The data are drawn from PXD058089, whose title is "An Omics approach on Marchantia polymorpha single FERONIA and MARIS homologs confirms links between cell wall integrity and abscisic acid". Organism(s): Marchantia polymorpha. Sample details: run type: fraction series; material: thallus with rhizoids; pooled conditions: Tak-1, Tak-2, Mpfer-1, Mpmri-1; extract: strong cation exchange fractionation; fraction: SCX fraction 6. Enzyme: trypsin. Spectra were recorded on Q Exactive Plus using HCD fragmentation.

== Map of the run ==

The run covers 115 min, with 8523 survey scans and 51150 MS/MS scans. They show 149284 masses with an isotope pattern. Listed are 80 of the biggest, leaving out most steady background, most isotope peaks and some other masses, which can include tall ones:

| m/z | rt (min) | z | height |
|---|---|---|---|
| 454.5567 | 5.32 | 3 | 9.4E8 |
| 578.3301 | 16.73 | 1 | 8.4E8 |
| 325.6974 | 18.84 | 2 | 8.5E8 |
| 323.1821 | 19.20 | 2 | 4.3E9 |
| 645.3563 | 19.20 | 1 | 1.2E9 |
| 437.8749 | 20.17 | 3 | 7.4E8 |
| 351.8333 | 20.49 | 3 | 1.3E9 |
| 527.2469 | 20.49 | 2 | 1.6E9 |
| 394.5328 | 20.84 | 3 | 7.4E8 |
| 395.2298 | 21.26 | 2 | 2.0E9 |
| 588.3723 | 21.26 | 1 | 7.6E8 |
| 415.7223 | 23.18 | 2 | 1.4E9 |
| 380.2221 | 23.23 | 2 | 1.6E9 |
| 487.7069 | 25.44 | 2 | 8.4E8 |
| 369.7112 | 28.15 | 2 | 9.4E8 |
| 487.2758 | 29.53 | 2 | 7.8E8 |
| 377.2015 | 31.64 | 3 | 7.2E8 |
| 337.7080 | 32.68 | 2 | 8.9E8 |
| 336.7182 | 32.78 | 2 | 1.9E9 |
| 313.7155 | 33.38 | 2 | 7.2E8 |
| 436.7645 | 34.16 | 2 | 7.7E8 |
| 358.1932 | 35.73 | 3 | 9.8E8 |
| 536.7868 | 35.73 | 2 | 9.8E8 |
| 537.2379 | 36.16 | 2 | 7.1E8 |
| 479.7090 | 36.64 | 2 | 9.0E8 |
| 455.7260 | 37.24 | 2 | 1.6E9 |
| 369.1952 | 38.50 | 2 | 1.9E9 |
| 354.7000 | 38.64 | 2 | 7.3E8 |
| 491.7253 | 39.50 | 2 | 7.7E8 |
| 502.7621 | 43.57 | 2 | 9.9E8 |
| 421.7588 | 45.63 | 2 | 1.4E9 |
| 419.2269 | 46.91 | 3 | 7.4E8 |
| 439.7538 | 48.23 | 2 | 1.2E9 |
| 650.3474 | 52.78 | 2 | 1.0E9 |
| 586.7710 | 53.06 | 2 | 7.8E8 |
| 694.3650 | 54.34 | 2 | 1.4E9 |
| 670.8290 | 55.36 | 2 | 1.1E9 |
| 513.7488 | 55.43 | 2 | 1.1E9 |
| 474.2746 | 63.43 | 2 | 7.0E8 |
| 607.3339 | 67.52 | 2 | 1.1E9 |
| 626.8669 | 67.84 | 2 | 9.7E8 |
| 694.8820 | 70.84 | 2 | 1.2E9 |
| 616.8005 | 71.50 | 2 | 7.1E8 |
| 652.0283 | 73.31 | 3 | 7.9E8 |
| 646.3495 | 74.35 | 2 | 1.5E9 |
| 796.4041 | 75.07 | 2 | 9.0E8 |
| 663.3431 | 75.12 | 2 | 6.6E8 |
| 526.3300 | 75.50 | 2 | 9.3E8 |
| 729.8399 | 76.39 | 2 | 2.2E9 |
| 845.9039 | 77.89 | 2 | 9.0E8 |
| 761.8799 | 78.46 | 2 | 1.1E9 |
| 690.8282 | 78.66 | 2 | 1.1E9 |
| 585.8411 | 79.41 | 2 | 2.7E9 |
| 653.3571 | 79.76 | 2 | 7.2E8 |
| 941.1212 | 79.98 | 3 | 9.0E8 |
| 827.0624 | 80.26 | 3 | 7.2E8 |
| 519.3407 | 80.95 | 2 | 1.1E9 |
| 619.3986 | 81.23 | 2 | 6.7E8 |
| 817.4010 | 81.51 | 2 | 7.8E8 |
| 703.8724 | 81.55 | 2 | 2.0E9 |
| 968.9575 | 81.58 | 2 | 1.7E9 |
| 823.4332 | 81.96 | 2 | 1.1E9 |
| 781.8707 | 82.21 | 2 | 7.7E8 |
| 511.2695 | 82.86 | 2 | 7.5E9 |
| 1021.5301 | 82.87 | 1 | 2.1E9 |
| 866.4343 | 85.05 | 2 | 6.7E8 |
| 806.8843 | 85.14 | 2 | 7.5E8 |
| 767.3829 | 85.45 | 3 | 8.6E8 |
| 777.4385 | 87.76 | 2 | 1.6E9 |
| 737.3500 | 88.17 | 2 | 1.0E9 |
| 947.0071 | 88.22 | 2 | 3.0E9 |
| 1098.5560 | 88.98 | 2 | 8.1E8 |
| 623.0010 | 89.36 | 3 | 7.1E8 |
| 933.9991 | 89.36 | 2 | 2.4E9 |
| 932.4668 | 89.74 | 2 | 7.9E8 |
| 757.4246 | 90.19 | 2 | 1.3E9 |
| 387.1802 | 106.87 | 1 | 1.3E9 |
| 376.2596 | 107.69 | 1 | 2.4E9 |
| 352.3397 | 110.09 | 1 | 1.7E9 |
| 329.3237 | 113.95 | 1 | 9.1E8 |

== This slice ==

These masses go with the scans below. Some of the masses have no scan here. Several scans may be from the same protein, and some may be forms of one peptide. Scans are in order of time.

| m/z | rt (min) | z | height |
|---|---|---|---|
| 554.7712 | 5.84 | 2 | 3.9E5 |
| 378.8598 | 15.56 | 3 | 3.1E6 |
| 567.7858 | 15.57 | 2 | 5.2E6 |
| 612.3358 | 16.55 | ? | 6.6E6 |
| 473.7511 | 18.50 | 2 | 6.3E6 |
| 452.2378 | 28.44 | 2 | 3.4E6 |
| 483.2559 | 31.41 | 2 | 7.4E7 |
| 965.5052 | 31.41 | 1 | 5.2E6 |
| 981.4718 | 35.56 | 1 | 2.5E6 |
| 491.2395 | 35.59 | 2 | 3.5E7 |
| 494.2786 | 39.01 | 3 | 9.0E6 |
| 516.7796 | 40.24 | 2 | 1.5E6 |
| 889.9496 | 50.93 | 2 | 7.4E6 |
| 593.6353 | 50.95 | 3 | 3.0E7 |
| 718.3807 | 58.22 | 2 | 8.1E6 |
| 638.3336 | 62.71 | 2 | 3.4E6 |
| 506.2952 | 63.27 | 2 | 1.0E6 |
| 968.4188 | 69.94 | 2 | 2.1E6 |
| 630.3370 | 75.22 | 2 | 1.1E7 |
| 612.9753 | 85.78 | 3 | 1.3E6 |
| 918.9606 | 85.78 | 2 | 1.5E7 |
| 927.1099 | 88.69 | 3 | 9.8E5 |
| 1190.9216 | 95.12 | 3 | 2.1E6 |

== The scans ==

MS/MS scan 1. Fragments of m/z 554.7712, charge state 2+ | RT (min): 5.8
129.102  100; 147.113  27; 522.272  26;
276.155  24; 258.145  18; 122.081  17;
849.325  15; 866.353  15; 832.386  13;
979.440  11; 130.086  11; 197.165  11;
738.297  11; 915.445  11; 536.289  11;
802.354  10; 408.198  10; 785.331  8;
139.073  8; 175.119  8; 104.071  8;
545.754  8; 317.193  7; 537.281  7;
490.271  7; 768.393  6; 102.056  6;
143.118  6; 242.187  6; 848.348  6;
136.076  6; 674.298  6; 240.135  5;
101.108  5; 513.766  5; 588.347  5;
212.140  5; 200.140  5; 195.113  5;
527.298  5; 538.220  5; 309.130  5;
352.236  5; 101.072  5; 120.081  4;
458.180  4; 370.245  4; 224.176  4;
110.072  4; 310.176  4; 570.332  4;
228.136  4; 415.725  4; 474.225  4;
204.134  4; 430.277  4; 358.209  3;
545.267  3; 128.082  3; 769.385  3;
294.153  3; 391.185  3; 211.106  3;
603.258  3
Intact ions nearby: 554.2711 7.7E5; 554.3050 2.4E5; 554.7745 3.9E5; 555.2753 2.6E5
Top hit: KIQAEM[Oxidation]DEK selected as M+1
Match confidence: 99%
Protein: Cytochrome P450 (AXG93_3218s1280, A0A176WJC2)
Explained peaks: y1-H2O = 129.102, y1 = 147.113, precursor-CH4SO^2 = 522.272, y2 = 276.155, y2-H2O = 258.145, y7-NH3 = 849.325, y7 = 866.353, b7 = 832.386, y8 = 979.440, y1-NH3 = 130.086, y6 = 738.297, y8-CH4SO = 915.445, y7-CH4SO = 802.354, precursor-NH3^2 = 545.754, b7-CH4SO = 768.393, imm(E) = 102.056, b2 = 242.187, y7-H2O = 848.348, y6-CH4SO = 674.298, a1 = 101.108, b4-H2O^2 = 212.140, y4 = 538.220, b3-H2O = 352.236, imm(Q) = 101.072, b3 = 370.245, b2-H2O = 224.176, precursor-H2O^2 = 545.267, y3 = 391.185, y5-CH4SO = 603.258

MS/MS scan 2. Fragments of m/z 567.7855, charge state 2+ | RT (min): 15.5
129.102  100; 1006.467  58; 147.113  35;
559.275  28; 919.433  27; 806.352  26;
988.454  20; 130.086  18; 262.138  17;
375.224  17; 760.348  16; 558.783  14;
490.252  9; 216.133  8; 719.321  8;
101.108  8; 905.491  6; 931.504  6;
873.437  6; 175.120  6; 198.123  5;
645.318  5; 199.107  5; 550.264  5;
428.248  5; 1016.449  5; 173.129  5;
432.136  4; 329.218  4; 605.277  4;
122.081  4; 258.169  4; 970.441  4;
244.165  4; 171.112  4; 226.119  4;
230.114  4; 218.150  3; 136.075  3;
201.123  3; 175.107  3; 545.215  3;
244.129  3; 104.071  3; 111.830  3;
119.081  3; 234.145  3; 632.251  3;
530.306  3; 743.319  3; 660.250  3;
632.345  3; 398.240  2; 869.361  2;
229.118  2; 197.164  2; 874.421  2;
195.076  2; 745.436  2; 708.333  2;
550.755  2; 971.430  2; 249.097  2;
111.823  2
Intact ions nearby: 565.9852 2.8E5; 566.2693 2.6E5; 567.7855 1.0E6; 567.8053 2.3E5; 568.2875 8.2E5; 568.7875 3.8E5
Top hit: KSLSNDDLDK
Match confidence: 99%
Protein: UBX domain-containing protein (Mp_4g19030, A0AAF6BBG3)
Explained peaks: y1-H2O = 129.102, y9 = 1006.467, y1 = 147.113, precursor-NH3^2 = 559.275, y8 = 919.433, y7 = 806.352, b9 = 988.454, y1-NH3 = 130.086, y2 = 262.138, y3 = 375.224, b7 = 760.348, precursor-H2O^2 = 558.783, y4 = 490.252, b2 = 216.133, y6 = 719.321, a1 = 101.108, b8 = 873.437, b2-H2O = 198.123, b6 = 645.318, b2-NH3 = 199.107, int SL-CO = 173.129, int SNDD = 432.136, b3 = 329.218, y5 = 605.277, b9-H2O = 970.441, int SL = 201.123, y2-H2O = 244.129, b7-NH3 = 743.319, b4-H2O = 398.240, int DL = 229.118, b9-NH3 = 971.430

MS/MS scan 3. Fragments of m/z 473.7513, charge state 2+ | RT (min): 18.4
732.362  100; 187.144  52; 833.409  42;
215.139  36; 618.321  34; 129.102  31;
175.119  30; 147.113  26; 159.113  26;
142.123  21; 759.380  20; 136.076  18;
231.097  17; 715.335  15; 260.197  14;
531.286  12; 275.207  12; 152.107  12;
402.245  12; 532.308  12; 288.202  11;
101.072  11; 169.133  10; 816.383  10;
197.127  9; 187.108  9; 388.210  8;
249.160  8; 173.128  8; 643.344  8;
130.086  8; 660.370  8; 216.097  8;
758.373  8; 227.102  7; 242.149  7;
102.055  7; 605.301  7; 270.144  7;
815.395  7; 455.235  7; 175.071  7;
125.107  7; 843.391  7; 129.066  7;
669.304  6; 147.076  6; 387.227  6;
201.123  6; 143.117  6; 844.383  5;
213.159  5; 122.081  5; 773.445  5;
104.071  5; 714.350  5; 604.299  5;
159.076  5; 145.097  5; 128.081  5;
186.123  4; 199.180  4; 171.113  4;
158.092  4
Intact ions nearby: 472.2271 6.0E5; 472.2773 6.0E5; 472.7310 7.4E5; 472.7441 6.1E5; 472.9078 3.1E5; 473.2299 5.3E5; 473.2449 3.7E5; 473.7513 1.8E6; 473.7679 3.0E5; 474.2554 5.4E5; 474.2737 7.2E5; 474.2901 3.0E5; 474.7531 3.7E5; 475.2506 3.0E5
Top hit: LTNSENIR
Match confidence: 99%
Protein: UBX domain-containing protein (Mp_4g19030, A0AAF6BBG3)
Explained peaks: y6 = 732.362, a2 = 187.144, y7 = 833.409, b2 = 215.139, y5 = 618.321, y1 = 175.119, y6-NH3 = 715.335, y4 = 531.286, y3 = 402.245, y2 = 288.202, y7-NH3 = 816.383, b2-H2O = 197.127, int TN = 216.097, imm(E) = 102.055, y7-H2O = 815.395, y6-H2O = 714.350, y1-NH3 = 158.092

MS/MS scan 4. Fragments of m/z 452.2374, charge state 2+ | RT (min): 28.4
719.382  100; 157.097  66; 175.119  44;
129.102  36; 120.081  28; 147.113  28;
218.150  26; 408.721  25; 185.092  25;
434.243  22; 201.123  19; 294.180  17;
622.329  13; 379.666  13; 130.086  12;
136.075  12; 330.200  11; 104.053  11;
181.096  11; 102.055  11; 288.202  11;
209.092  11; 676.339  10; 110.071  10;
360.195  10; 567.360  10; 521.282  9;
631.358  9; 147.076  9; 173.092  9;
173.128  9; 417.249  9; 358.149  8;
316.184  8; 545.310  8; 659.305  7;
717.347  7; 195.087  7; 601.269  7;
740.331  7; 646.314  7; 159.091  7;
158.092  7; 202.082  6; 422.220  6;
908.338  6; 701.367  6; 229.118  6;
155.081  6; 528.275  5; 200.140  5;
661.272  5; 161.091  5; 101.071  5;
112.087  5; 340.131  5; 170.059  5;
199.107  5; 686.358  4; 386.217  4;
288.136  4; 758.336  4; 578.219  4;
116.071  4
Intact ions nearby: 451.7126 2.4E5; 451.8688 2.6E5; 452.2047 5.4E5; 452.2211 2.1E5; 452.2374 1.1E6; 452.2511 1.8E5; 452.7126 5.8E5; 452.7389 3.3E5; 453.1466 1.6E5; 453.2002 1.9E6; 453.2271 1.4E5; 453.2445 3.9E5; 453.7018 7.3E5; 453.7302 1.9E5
Top hit: SPPTFAQR
Match confidence: 99%
Protein: Cytochrome P450 (AXG93_3218s1280, A0A176WJC2)
Explained peaks: y6 = 719.382, a2 = 157.097, y1 = 175.119, imm(F) = 120.081, y7^2 = 408.721, b2 = 185.092, y5 = 622.329, int PT-H2O = 181.096, y6^2 = 360.195, y4 = 521.282, y1-NH3 = 158.092, y6-H2O = 701.367, imm(Q) = 101.071, imm(R-NH3) = 112.087, int PT = 199.107

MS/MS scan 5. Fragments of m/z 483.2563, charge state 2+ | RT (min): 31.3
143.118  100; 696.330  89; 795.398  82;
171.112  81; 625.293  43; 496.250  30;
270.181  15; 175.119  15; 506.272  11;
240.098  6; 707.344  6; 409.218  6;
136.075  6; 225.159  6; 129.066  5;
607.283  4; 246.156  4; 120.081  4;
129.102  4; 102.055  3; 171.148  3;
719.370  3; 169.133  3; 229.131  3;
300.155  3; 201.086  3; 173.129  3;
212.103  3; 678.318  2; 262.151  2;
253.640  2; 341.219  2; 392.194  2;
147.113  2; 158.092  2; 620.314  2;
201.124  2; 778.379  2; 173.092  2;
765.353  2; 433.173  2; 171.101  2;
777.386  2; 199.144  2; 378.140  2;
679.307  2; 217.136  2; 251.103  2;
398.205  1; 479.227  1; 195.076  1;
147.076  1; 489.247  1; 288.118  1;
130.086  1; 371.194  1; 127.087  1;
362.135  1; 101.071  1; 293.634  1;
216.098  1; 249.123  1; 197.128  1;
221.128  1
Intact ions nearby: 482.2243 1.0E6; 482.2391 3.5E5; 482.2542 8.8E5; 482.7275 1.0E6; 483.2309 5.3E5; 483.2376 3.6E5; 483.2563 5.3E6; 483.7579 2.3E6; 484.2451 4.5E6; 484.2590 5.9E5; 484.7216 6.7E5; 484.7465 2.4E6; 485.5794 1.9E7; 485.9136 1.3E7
Top hit: AVVAESYAR
Match confidence: 99%
Protein: 3-isopropylmalate dehydratase (AXG93_773s1140, A0A176WCB1)
Explained peaks: a2 = 143.118, y6 = 696.330, y7 = 795.398, b2 = 171.112, y5 = 625.293, y4 = 496.250, b3 = 270.181, y1 = 175.119, y3 = 409.218, imm(Y) = 136.075, y5-H2O = 607.283, y2 = 246.156, imm(E) = 102.055, int VV-CO = 171.148, y2-NH3 = 229.131, int VAE = 300.155, int AE = 201.086, y6-H2O = 678.318, b4 = 341.219, y3-NH3 = 392.194, y1-NH3 = 158.092, y7-NH3 = 778.379, int AE-CO = 173.092, y7-H2O = 777.386, int VV = 199.144, y6-NH3 = 679.307, int SY = 251.103, y7^2 = 398.205, y4-NH3 = 479.227, int AES = 288.118

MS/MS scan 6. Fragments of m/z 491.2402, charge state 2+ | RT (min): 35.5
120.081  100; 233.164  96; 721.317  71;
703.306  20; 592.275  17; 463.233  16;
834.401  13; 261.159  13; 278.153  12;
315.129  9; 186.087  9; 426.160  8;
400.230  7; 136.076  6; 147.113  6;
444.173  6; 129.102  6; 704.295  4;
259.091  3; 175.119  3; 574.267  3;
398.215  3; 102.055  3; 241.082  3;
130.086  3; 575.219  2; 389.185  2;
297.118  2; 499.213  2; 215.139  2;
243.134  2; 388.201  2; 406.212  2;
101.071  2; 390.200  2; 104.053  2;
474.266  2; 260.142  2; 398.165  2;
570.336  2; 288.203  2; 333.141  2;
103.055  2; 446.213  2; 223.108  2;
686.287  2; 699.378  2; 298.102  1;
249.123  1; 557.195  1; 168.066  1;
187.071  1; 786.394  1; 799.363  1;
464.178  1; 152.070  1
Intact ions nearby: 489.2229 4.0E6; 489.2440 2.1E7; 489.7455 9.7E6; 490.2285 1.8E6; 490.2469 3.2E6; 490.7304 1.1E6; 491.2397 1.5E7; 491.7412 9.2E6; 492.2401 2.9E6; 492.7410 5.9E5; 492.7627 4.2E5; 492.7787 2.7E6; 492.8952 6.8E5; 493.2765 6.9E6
Top hit: FIEEGQMK
Match confidence: 99%
Protein: 3-isopropylmalate dehydratase (AXG93_773s1140, A0A176WCB1)
Explained peaks: imm(F) = 120.081, a2 = 233.164, y6 = 721.317, y6-H2O = 703.306, y5 = 592.275, y4 = 463.233, y7 = 834.401, b2 = 261.159, y2 = 278.153, int EGQ = 315.129, int GQ = 186.087, y1 = 147.113, int EEGQ = 444.173, y1-H2O = 129.102, y6-NH3 = 704.295, int EE = 259.091, y5-H2O = 574.267, imm(E) = 102.055, int EE-H2O = 241.082, y1-NH3 = 130.086, y3-NH3 = 389.185, int EGQ-H2O = 297.118, int IE-CO = 215.139, int IE = 243.134, y3-H2O = 388.201, y3 = 406.212, imm(Q) = 101.071, b3 = 390.200, imm(M) = 104.053, y2-H2O = 260.142, int EG = 187.071

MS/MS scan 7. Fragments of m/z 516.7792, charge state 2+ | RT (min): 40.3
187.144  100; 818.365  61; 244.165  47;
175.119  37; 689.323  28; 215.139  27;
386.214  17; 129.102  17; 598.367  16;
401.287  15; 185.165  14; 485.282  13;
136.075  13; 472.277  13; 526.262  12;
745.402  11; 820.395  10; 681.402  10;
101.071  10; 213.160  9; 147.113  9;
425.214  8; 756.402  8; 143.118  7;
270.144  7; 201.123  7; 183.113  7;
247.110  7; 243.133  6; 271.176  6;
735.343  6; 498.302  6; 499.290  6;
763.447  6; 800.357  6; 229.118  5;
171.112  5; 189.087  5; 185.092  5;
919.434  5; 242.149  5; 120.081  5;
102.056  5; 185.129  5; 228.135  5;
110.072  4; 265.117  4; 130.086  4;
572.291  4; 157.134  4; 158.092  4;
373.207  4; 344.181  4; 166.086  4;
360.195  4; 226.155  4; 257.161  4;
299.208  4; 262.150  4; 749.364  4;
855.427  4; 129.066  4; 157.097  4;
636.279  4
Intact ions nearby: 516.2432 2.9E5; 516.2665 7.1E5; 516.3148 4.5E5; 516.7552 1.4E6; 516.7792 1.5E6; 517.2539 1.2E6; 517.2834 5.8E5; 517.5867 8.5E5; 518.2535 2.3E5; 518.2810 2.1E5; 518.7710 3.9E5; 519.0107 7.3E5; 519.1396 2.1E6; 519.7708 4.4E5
Top hit: STVM[Oxidation]IVPNR
Match confidence: 99%
Protein: UBX domain-containing protein (Mp_4g19030, A0AAF6BBG3)
Explained peaks: y1 = 175.119, y3 = 386.214, y5 = 598.367, y4 = 485.282, y6 = 745.402, y6-CH4SO = 681.402, b3-H2O = 270.144, b2 = 189.087, y1-NH3 = 158.092, y6^2 = 373.207

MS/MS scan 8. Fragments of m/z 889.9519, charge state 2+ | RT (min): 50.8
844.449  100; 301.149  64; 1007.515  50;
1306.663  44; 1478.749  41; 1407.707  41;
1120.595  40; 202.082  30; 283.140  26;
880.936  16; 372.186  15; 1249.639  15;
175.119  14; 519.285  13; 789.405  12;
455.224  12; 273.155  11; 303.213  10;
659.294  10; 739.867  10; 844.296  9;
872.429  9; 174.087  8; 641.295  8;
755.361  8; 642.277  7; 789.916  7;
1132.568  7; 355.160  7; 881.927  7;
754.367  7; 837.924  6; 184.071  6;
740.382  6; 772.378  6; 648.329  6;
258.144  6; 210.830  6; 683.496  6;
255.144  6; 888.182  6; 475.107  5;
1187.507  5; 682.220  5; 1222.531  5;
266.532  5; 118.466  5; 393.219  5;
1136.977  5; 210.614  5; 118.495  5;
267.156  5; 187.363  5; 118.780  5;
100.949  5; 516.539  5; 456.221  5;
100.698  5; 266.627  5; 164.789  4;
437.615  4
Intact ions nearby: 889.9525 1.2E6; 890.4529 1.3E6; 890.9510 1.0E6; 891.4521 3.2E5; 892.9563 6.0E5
Top hit: NSVATGELYPVESEKR
Match confidence: 99%
Protein: 3-isopropylmalate dehydratase (AXG93_773s1140, A0A176WCB1)
Explained peaks: y7 = 844.449, b3 = 301.149, y8 = 1007.515, y11 = 1306.663, y13 = 1478.749, y12 = 1407.707, y9 = 1120.595, b2 = 202.082, b3-H2O = 283.140, precursor-H2O^2 = 880.936, b4 = 372.186, y10 = 1249.639, y1 = 175.119, y4 = 519.285, y14^2 = 789.405, b5-H2O = 455.224, a3 = 273.155, y2 = 303.213, b7 = 659.294, y13^2 = 739.867, a2 = 174.087, b7-H2O = 641.295, b8-NH3 = 755.361, b7-NH3 = 642.277, b4-NH3 = 355.160, b8-H2O = 754.367, b2-H2O = 184.071, b8 = 772.378, y5 = 648.329, int EK = 258.144

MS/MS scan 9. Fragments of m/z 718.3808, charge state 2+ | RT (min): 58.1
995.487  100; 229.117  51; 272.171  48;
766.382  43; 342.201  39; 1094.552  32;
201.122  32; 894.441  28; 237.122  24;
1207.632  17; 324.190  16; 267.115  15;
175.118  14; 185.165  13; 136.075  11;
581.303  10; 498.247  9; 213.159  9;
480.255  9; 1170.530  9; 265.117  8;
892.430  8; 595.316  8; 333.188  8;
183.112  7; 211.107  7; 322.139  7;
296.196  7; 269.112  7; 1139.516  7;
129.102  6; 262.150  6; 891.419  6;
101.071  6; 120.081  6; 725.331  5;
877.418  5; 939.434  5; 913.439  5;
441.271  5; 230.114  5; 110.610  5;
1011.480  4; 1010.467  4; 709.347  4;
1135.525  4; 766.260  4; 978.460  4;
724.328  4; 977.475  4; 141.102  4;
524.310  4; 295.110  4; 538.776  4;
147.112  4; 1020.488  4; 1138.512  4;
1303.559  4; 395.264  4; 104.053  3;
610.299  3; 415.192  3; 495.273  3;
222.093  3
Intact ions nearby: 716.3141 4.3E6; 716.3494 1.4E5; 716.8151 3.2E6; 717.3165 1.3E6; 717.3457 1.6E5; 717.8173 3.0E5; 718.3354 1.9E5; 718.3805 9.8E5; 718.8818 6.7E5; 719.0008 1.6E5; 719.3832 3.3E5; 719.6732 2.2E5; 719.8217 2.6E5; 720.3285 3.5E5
Top hit: EVLVTQGQTFASR
Match confidence: 99%
Protein: Cytochrome P450 (AXG93_3218s1280, A0A176WJC2)
Explained peaks: y9 = 995.487, b2 = 229.117, y7 = 766.382, b3 = 342.201, y10 = 1094.552, a2 = 201.122, y8 = 894.441, y11 = 1207.632, b3-H2O = 324.190, y1 = 175.118, int VL-CO = 185.165, y5 = 581.303, y9^2 = 498.247, int VL = 213.159, y4 = 480.255, y11-H2O^2 = 595.316, y3 = 333.188, b2-H2O = 211.107, y2 = 262.150, imm(Q) = 101.071, imm(F) = 120.081, y8-NH3 = 877.418, b4 = 441.271, int TQ = 230.114, y9-NH3 = 978.460, y9-H2O = 977.475, b5-H2O = 524.310, y10-H2O^2 = 538.776, int TQGQ = 415.192

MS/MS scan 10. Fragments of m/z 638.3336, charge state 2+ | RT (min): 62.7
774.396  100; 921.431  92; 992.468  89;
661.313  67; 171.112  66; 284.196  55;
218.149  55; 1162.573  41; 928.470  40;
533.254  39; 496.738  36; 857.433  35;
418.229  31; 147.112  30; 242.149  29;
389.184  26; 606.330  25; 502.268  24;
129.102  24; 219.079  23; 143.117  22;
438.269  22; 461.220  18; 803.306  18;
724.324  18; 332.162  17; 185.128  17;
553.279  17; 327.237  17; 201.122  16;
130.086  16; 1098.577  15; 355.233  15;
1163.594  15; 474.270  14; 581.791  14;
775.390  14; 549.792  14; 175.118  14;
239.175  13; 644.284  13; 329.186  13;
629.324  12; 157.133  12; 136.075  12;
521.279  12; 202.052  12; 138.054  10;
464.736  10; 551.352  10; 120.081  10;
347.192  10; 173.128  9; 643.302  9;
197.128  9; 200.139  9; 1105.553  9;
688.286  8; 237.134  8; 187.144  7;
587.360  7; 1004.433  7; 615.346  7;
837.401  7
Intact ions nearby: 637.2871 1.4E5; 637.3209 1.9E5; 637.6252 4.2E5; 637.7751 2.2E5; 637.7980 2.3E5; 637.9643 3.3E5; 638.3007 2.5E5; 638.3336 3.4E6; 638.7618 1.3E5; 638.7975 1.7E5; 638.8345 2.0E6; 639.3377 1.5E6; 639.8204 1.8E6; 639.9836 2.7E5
Top hit: IGLAM[Oxidation]IQDAEAK
Match confidence: 99%
Protein: Tryptophan synthase beta chain-like PALP domain-containing protein (AXG93_2543s1100, A0A176VML6)
Explained peaks: y7 = 774.396, y8 = 921.431, y9 = 992.468, y6 = 661.313, b2 = 171.112, b3 = 284.196, y2 = 218.149, y11 = 1162.573, y9-CH4SO = 928.470, y5 = 533.254, y9^2 = 496.738, y8-CH4SO = 857.433, y4 = 418.229, y1 = 147.112, int IQ = 242.149, int M[Oxidation]IQ = 389.184, precursor-CH4SO^2 = 606.330, b5 = 502.268, y1-H2O = 129.102, int AM[Oxidation] = 219.079, a2 = 143.117, b5-CH4SO = 438.269, y8^2 = 461.220, int LAM[Oxidation] = 332.162, int LA = 185.128, y10^2 = 553.279, a4 = 327.237, y2-NH3 = 201.122, y1-NH3 = 130.086, y11-CH4SO = 1098.577, b4 = 355.233, a5 = 474.270, y11^2 = 581.791, y11-CH4SO^2 = 549.792, y6-NH3 = 644.284, precursor-H2O^2 = 629.324, int LA-CO = 157.133, y10-CH4SO^2 = 521.279, y9-CH4SO^2 = 464.736, b6-CH4SO = 551.352, y3 = 347.192, y6-H2O = 643.302, y2-H2O = 200.139, y10 = 1105.553, a6 = 587.360, b6 = 615.346

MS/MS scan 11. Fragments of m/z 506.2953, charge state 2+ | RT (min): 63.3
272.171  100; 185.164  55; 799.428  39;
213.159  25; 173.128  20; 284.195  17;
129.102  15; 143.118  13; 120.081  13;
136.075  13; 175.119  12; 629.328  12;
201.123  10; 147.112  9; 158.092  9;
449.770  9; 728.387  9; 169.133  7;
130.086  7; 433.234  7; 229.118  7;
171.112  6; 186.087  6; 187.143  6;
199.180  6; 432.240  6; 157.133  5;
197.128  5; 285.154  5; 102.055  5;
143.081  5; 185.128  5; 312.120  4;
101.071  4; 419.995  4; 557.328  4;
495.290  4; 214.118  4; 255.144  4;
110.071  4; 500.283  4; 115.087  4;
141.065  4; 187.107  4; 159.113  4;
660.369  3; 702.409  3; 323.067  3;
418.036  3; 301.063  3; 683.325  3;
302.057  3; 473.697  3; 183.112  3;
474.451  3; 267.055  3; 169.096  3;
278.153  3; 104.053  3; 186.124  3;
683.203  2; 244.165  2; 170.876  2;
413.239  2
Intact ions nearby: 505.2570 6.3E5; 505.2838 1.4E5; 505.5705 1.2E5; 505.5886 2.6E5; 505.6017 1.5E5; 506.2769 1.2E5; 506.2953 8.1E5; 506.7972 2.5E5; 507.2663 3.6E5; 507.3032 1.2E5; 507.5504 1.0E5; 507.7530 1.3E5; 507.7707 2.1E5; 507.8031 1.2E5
Top hit: VIAVELDPR
Match confidence: 99%
Protein: rRNA adenine N(6)-methyltransferase (AXG93_3491s1110, A0A176VN13)
Explained peaks: y2 = 272.171, a2 = 185.164, y7 = 799.428, b2 = 213.159, b3 = 284.195, int AV-CO = 143.118, y1 = 175.119, y5 = 629.328, int VE-CO = 201.123, y1-NH3 = 158.092, y6 = 728.387, int VE = 229.118, int AV = 171.112, int IA-CO = 157.133, imm(E) = 102.055, int IA = 185.128, y2-NH3 = 255.144, y4 = 500.283, int IAVE = 413.239

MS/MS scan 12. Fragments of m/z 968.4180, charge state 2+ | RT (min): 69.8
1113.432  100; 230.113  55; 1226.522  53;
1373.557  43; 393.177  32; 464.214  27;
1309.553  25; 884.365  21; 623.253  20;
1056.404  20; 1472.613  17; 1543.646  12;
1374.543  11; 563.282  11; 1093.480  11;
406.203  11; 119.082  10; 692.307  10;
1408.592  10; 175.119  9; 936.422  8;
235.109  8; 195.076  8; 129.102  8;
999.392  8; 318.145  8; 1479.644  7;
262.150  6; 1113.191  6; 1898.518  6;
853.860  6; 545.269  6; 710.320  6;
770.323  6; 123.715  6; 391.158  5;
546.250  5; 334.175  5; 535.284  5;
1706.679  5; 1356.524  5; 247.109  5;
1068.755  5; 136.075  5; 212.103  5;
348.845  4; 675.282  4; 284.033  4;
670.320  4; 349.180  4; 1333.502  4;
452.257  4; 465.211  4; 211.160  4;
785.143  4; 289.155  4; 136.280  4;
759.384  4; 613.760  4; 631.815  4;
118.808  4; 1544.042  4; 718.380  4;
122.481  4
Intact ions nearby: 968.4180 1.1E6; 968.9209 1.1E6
Top hit: TQYAVM[Oxidation]IGGDNFGC[Carbamidomethyl]GSSR
Match confidence: 99%
Protein: 3-isopropylmalate dehydratase (AXG93_773s1140, A0A176WCB1)
Explained peaks: y11 = 1113.432, b2 = 230.113, y12 = 1226.522, y13 = 1373.557, b3 = 393.177, b4 = 464.214, y13-CH4SO = 1309.553, y8 = 884.365, y6 = 623.253, y10 = 1056.404, y14 = 1472.613, y15 = 1543.646, b5 = 563.282, y4 = 406.203, b6-H2O = 692.307, y1 = 175.119, precursor-CH4SO^2 = 936.422, int YA = 235.109, y9 = 999.392, int AVM[Oxidation] = 318.145, y2 = 262.150, y16^2 = 853.860, b5-H2O = 545.269, b6 = 710.320, y7 = 770.323, b5-NH3 = 546.250, int YAV = 334.175, a5 = 535.284, y13-NH3 = 1356.524, int VM[Oxidation] = 247.109, imm(Y) = 136.075, b2-H2O = 212.103, y3 = 349.180, y12^2 = 613.760

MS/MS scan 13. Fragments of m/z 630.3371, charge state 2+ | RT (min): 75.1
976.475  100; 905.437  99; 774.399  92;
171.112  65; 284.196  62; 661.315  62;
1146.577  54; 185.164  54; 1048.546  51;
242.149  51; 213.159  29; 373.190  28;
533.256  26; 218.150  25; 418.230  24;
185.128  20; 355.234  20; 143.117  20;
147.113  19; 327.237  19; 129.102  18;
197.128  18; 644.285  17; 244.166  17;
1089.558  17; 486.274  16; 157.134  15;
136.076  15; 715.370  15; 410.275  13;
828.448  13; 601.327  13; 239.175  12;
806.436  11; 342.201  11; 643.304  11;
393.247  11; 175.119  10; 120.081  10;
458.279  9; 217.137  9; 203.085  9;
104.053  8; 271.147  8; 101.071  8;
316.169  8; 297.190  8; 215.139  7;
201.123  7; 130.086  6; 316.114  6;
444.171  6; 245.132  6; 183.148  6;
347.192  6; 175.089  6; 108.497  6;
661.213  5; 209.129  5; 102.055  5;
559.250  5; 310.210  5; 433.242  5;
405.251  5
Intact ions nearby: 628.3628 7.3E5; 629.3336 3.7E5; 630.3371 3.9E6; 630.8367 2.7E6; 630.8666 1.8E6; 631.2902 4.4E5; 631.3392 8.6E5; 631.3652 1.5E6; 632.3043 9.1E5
Relative to scan 10, this peptide measures about 15.99 Da lighter. The peaks in common include that scan's b4, y1, y2, y3, y4, y5, y6 and y7. Shifted by that mass: scan 10's b5 to 486.274, y8 to 905.437, y9 to 976.475, y10 to 1089.558, y11 to 1146.577.
Top hit: IGLAMIQDAEAK
Match confidence: 99%
Protein: Tryptophan synthase beta chain-like PALP domain-containing protein (AXG93_2543s1100, A0A176VML6)
Explained peaks: y9 = 976.475, y8 = 905.437, y7 = 774.399, b2 = 171.112, b3 = 284.196, y6 = 661.315, y11 = 1146.577, int IQ = 242.149, int MIQ = 373.190, y5 = 533.256, y2 = 218.150, y4 = 418.230, int LA = 185.128, b4 = 355.234, a2 = 143.117, y1 = 147.113, a4 = 327.237, y1-H2O = 129.102, y6-NH3 = 644.285, y10 = 1089.558, b5 = 486.274, int LA-CO = 157.134, y6-H2O = 643.304, a5 = 458.279, int MI-CO = 217.137, int AM = 203.085, imm(M) = 104.053, imm(Q) = 101.071, int LAM = 316.169, y2-NH3 = 201.123, y1-NH3 = 130.086, int DAE = 316.114, int QDAE = 444.171, int MI = 245.132, y3 = 347.192, int AM-CO = 175.089, imm(E) = 102.055

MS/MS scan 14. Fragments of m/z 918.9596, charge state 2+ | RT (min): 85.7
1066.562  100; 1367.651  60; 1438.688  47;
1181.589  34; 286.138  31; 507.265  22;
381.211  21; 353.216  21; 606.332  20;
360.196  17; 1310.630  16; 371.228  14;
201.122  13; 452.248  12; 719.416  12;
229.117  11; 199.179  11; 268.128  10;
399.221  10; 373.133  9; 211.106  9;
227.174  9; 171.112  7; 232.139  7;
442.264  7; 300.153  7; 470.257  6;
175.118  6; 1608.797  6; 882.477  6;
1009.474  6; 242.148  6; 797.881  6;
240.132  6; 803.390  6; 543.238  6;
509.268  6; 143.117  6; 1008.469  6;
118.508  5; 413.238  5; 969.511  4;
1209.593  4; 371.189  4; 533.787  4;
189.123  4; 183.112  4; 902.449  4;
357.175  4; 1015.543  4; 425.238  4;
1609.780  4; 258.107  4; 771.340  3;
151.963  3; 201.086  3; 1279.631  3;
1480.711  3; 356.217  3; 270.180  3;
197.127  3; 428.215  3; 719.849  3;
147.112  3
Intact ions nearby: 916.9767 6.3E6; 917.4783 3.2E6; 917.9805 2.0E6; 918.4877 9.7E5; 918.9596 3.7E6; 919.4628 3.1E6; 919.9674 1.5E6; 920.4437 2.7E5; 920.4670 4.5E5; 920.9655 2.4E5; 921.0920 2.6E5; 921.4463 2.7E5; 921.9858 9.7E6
Top hit: EVGLAGEDPSYIVFGAGR
Match confidence: 99%
Protein: Cytochrome P450 (AXG93_3218s1280, A0A176WJC2)
Explained peaks: y10 = 1066.562, y13 = 1367.651, y14 = 1438.688, y11 = 1181.589, b3 = 286.138, y5 = 507.265, b4-H2O = 381.211, y6 = 606.332, y4 = 360.196, y12 = 1310.630, a4 = 371.228, a2 = 201.122, b5-H2O = 452.248, y7 = 719.416, b2 = 229.117, b3-H2O = 268.128, b4 = 399.221, int AGED = 373.133, b2-H2O = 211.106, int GL = 171.112, y2 = 232.139, a5 = 442.264, b5 = 470.257, y1 = 175.118, y16 = 1608.797, y8 = 882.477, int GLA = 242.148, b6-H2O = 509.268, int GL-CO = 143.117, y9 = 969.511, int LAGE = 371.189, y10^2 = 533.787, int AGE = 258.107, b8 = 771.340, int VGL = 270.180, y14^2 = 719.849

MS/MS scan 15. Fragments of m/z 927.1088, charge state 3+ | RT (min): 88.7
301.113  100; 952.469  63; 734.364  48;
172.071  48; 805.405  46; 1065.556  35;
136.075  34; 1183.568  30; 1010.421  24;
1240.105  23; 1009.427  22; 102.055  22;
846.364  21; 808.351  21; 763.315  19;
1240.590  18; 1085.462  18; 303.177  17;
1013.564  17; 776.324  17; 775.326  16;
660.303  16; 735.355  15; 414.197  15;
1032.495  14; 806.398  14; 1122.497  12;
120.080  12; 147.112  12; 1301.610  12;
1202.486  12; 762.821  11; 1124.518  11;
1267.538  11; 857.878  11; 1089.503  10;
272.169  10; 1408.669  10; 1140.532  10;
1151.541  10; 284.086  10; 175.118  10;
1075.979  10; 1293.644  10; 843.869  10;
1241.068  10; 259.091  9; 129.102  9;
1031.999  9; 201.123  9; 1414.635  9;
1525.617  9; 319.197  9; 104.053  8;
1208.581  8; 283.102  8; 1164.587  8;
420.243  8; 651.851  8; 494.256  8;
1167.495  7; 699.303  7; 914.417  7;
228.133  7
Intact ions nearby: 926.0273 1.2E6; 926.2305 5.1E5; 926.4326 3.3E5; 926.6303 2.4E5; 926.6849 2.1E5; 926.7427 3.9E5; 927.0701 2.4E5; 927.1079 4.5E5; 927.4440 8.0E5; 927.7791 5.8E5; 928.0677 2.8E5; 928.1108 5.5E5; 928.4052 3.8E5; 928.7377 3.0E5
Top hit: NGEISTDGSM[Oxidation]HLLDEVIFAGQETTAK
Match confidence: 99%
Protein: Cytochrome P450 (AXG93_3218s1280, A0A176WJC2)
Explained peaks: b3 = 301.113, y9 = 952.469, y7 = 734.364, b2 = 172.071, y8 = 805.405, y10 = 1065.556, y22^2 = 1183.568, y23^2 = 1240.105, imm(E) = 102.055, b15^2 = 808.351, b4 = 414.197, y19^2 isotope = 1032.495, imm(F) = 120.080, y1 = 147.112, b16^2 = 857.878, y20^2 = 1089.503, y13 = 1408.669, b3-NH3 = 284.086, y12 = 1293.644, y1-H2O = 129.102, y19^2 = 1031.999, y2-NH3 = 201.123, y3 = 319.197, imm(M) = 104.053, b3-H2O = 283.102, y4 = 420.243, b7-H2O = 699.303, b17^2 = 914.417

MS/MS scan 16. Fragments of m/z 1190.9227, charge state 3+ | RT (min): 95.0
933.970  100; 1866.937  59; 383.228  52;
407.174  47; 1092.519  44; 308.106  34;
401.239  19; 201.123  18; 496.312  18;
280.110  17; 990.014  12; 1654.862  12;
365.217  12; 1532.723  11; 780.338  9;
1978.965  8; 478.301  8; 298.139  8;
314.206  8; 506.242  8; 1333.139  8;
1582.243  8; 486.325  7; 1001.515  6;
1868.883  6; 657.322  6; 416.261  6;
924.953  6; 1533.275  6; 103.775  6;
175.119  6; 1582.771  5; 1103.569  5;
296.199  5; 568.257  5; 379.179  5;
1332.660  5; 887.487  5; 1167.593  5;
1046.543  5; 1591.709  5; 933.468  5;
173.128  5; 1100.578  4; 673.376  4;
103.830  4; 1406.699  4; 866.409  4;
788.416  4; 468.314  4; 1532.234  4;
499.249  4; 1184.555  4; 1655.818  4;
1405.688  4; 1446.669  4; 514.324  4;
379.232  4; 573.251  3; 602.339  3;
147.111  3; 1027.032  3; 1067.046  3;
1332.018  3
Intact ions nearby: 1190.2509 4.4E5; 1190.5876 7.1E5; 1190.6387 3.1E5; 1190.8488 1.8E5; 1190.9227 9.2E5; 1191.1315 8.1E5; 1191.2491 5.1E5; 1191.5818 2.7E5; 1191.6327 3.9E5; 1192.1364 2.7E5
Top hit: C[Carbamidomethyl]FVVGDNIDTDQIIPAEYLTLVPSKPDEYEK selected as M+2
Match confidence: 85%
Protein: 3-isopropylmalate dehydratase (AXG93_773s1140, A0A176WCB1)
Explained peaks: b3 = 407.174, y9 = 1092.519, b2 = 308.106, a2 = 280.110, y17^2 = 990.014, y27^2 isotope = 1532.723, y6 = 780.338, y17 = 1978.965, int PAE = 298.139, int TLV = 314.206, b4 = 506.242, y4 = 568.257, a3 = 379.179, y23^2 = 1332.660, y18^2 = 1046.543, y27^2 = 1532.234, precursor-NH3^3 = 1184.555, y1 = 147.111

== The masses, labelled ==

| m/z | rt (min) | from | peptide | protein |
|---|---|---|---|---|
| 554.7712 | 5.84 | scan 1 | KIQAEM[Oxidation]DEK selected as M+1 | Cytochrome P450 (A0A176WJC2) |
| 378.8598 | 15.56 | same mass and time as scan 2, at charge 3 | KSLSNDDLDK | UBX domain-containing protein (A0AAF6BBG3) |
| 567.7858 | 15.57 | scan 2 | KSLSNDDLDK | UBX domain-containing protein (A0AAF6BBG3) |
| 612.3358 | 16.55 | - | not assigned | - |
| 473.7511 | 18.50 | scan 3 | LTNSENIR | UBX domain-containing protein (A0AAF6BBG3) |
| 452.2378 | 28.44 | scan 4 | SPPTFAQR | Cytochrome P450 (A0A176WJC2) |
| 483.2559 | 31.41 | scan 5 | AVVAESYAR | 3-isopropylmalate dehydratase (A0A176WCB1) |
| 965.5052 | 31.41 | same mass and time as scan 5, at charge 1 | AVVAESYAR | 3-isopropylmalate dehydratase (A0A176WCB1) |
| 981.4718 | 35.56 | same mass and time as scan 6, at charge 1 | FIEEGQMK | 3-isopropylmalate dehydratase (A0A176WCB1) |
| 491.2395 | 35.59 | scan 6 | FIEEGQMK | 3-isopropylmalate dehydratase (A0A176WCB1) |
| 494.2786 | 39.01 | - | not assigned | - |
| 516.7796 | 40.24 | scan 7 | STVM[Oxidation]IVPNR | UBX domain-containing protein (A0AAF6BBG3) |
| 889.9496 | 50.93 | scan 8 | NSVATGELYPVESEKR | 3-isopropylmalate dehydratase (A0A176WCB1) |
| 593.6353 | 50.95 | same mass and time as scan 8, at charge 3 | NSVATGELYPVESEKR | 3-isopropylmalate dehydratase (A0A176WCB1) |
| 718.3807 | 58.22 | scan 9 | EVLVTQGQTFASR | Cytochrome P450 (A0A176WJC2) |
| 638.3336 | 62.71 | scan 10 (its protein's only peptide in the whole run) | IGLAM[Oxidation]IQDAEAK | Tryptophan synthase beta chain-like PALP domain-containing protein (A0A176VML6) (rests on one peptide) |
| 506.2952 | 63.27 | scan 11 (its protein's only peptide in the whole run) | VIAVELDPR | rRNA adenine N(6)-methyltransferase (A0A176VN13) (rests on one peptide) |
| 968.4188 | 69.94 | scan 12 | TQYAVM[Oxidation]IGGDNFGC[Carbamidomethyl]GSSR | 3-isopropylmalate dehydratase (A0A176WCB1) |
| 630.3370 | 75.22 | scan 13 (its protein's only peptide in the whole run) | IGLAMIQDAEAK | Tryptophan synthase beta chain-like PALP domain-containing protein (A0A176VML6) (rests on one peptide) |
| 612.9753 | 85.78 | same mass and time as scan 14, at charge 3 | EVGLAGEDPSYIVFGAGR | Cytochrome P450 (A0A176WJC2) |
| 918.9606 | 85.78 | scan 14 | EVGLAGEDPSYIVFGAGR | Cytochrome P450 (A0A176WJC2) |
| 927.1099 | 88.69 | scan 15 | NGEISTDGSM[Oxidation]HLLDEVIFAGQETTAK | Cytochrome P450 (A0A176WJC2) |
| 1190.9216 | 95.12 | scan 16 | C[Carbamidomethyl]FVVGDNIDTDQIIPAEYLTLVPSKPDEYEK selected as M+2 | 3-isopropylmalate dehydratase (A0A176WCB1) |

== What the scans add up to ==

- Scans 1, 4, 9, 14 and 15: 5 peptides of Cytochrome P450 (AXG93_3218s1280, A0A176WJC2). These scans cover residues 106-126, 304-329, 347-355 and 440-457 of its 516 residues.
- Scans 2, 3 and 7: 3 peptides of UBX domain-containing protein (Mp_4g19030, A0AAF6BBG3). These scans cover residues 258-265, 301-310 and 321-329 of its 475 residues.
- Scans 5, 6, 8, 12 and 16: 5 peptides of 3-isopropylmalate dehydratase (AXG93_773s1140, A0A176WCB1). These scans cover residues 93-123, 139-164, 178-186 and 191-206 of its 265 residues.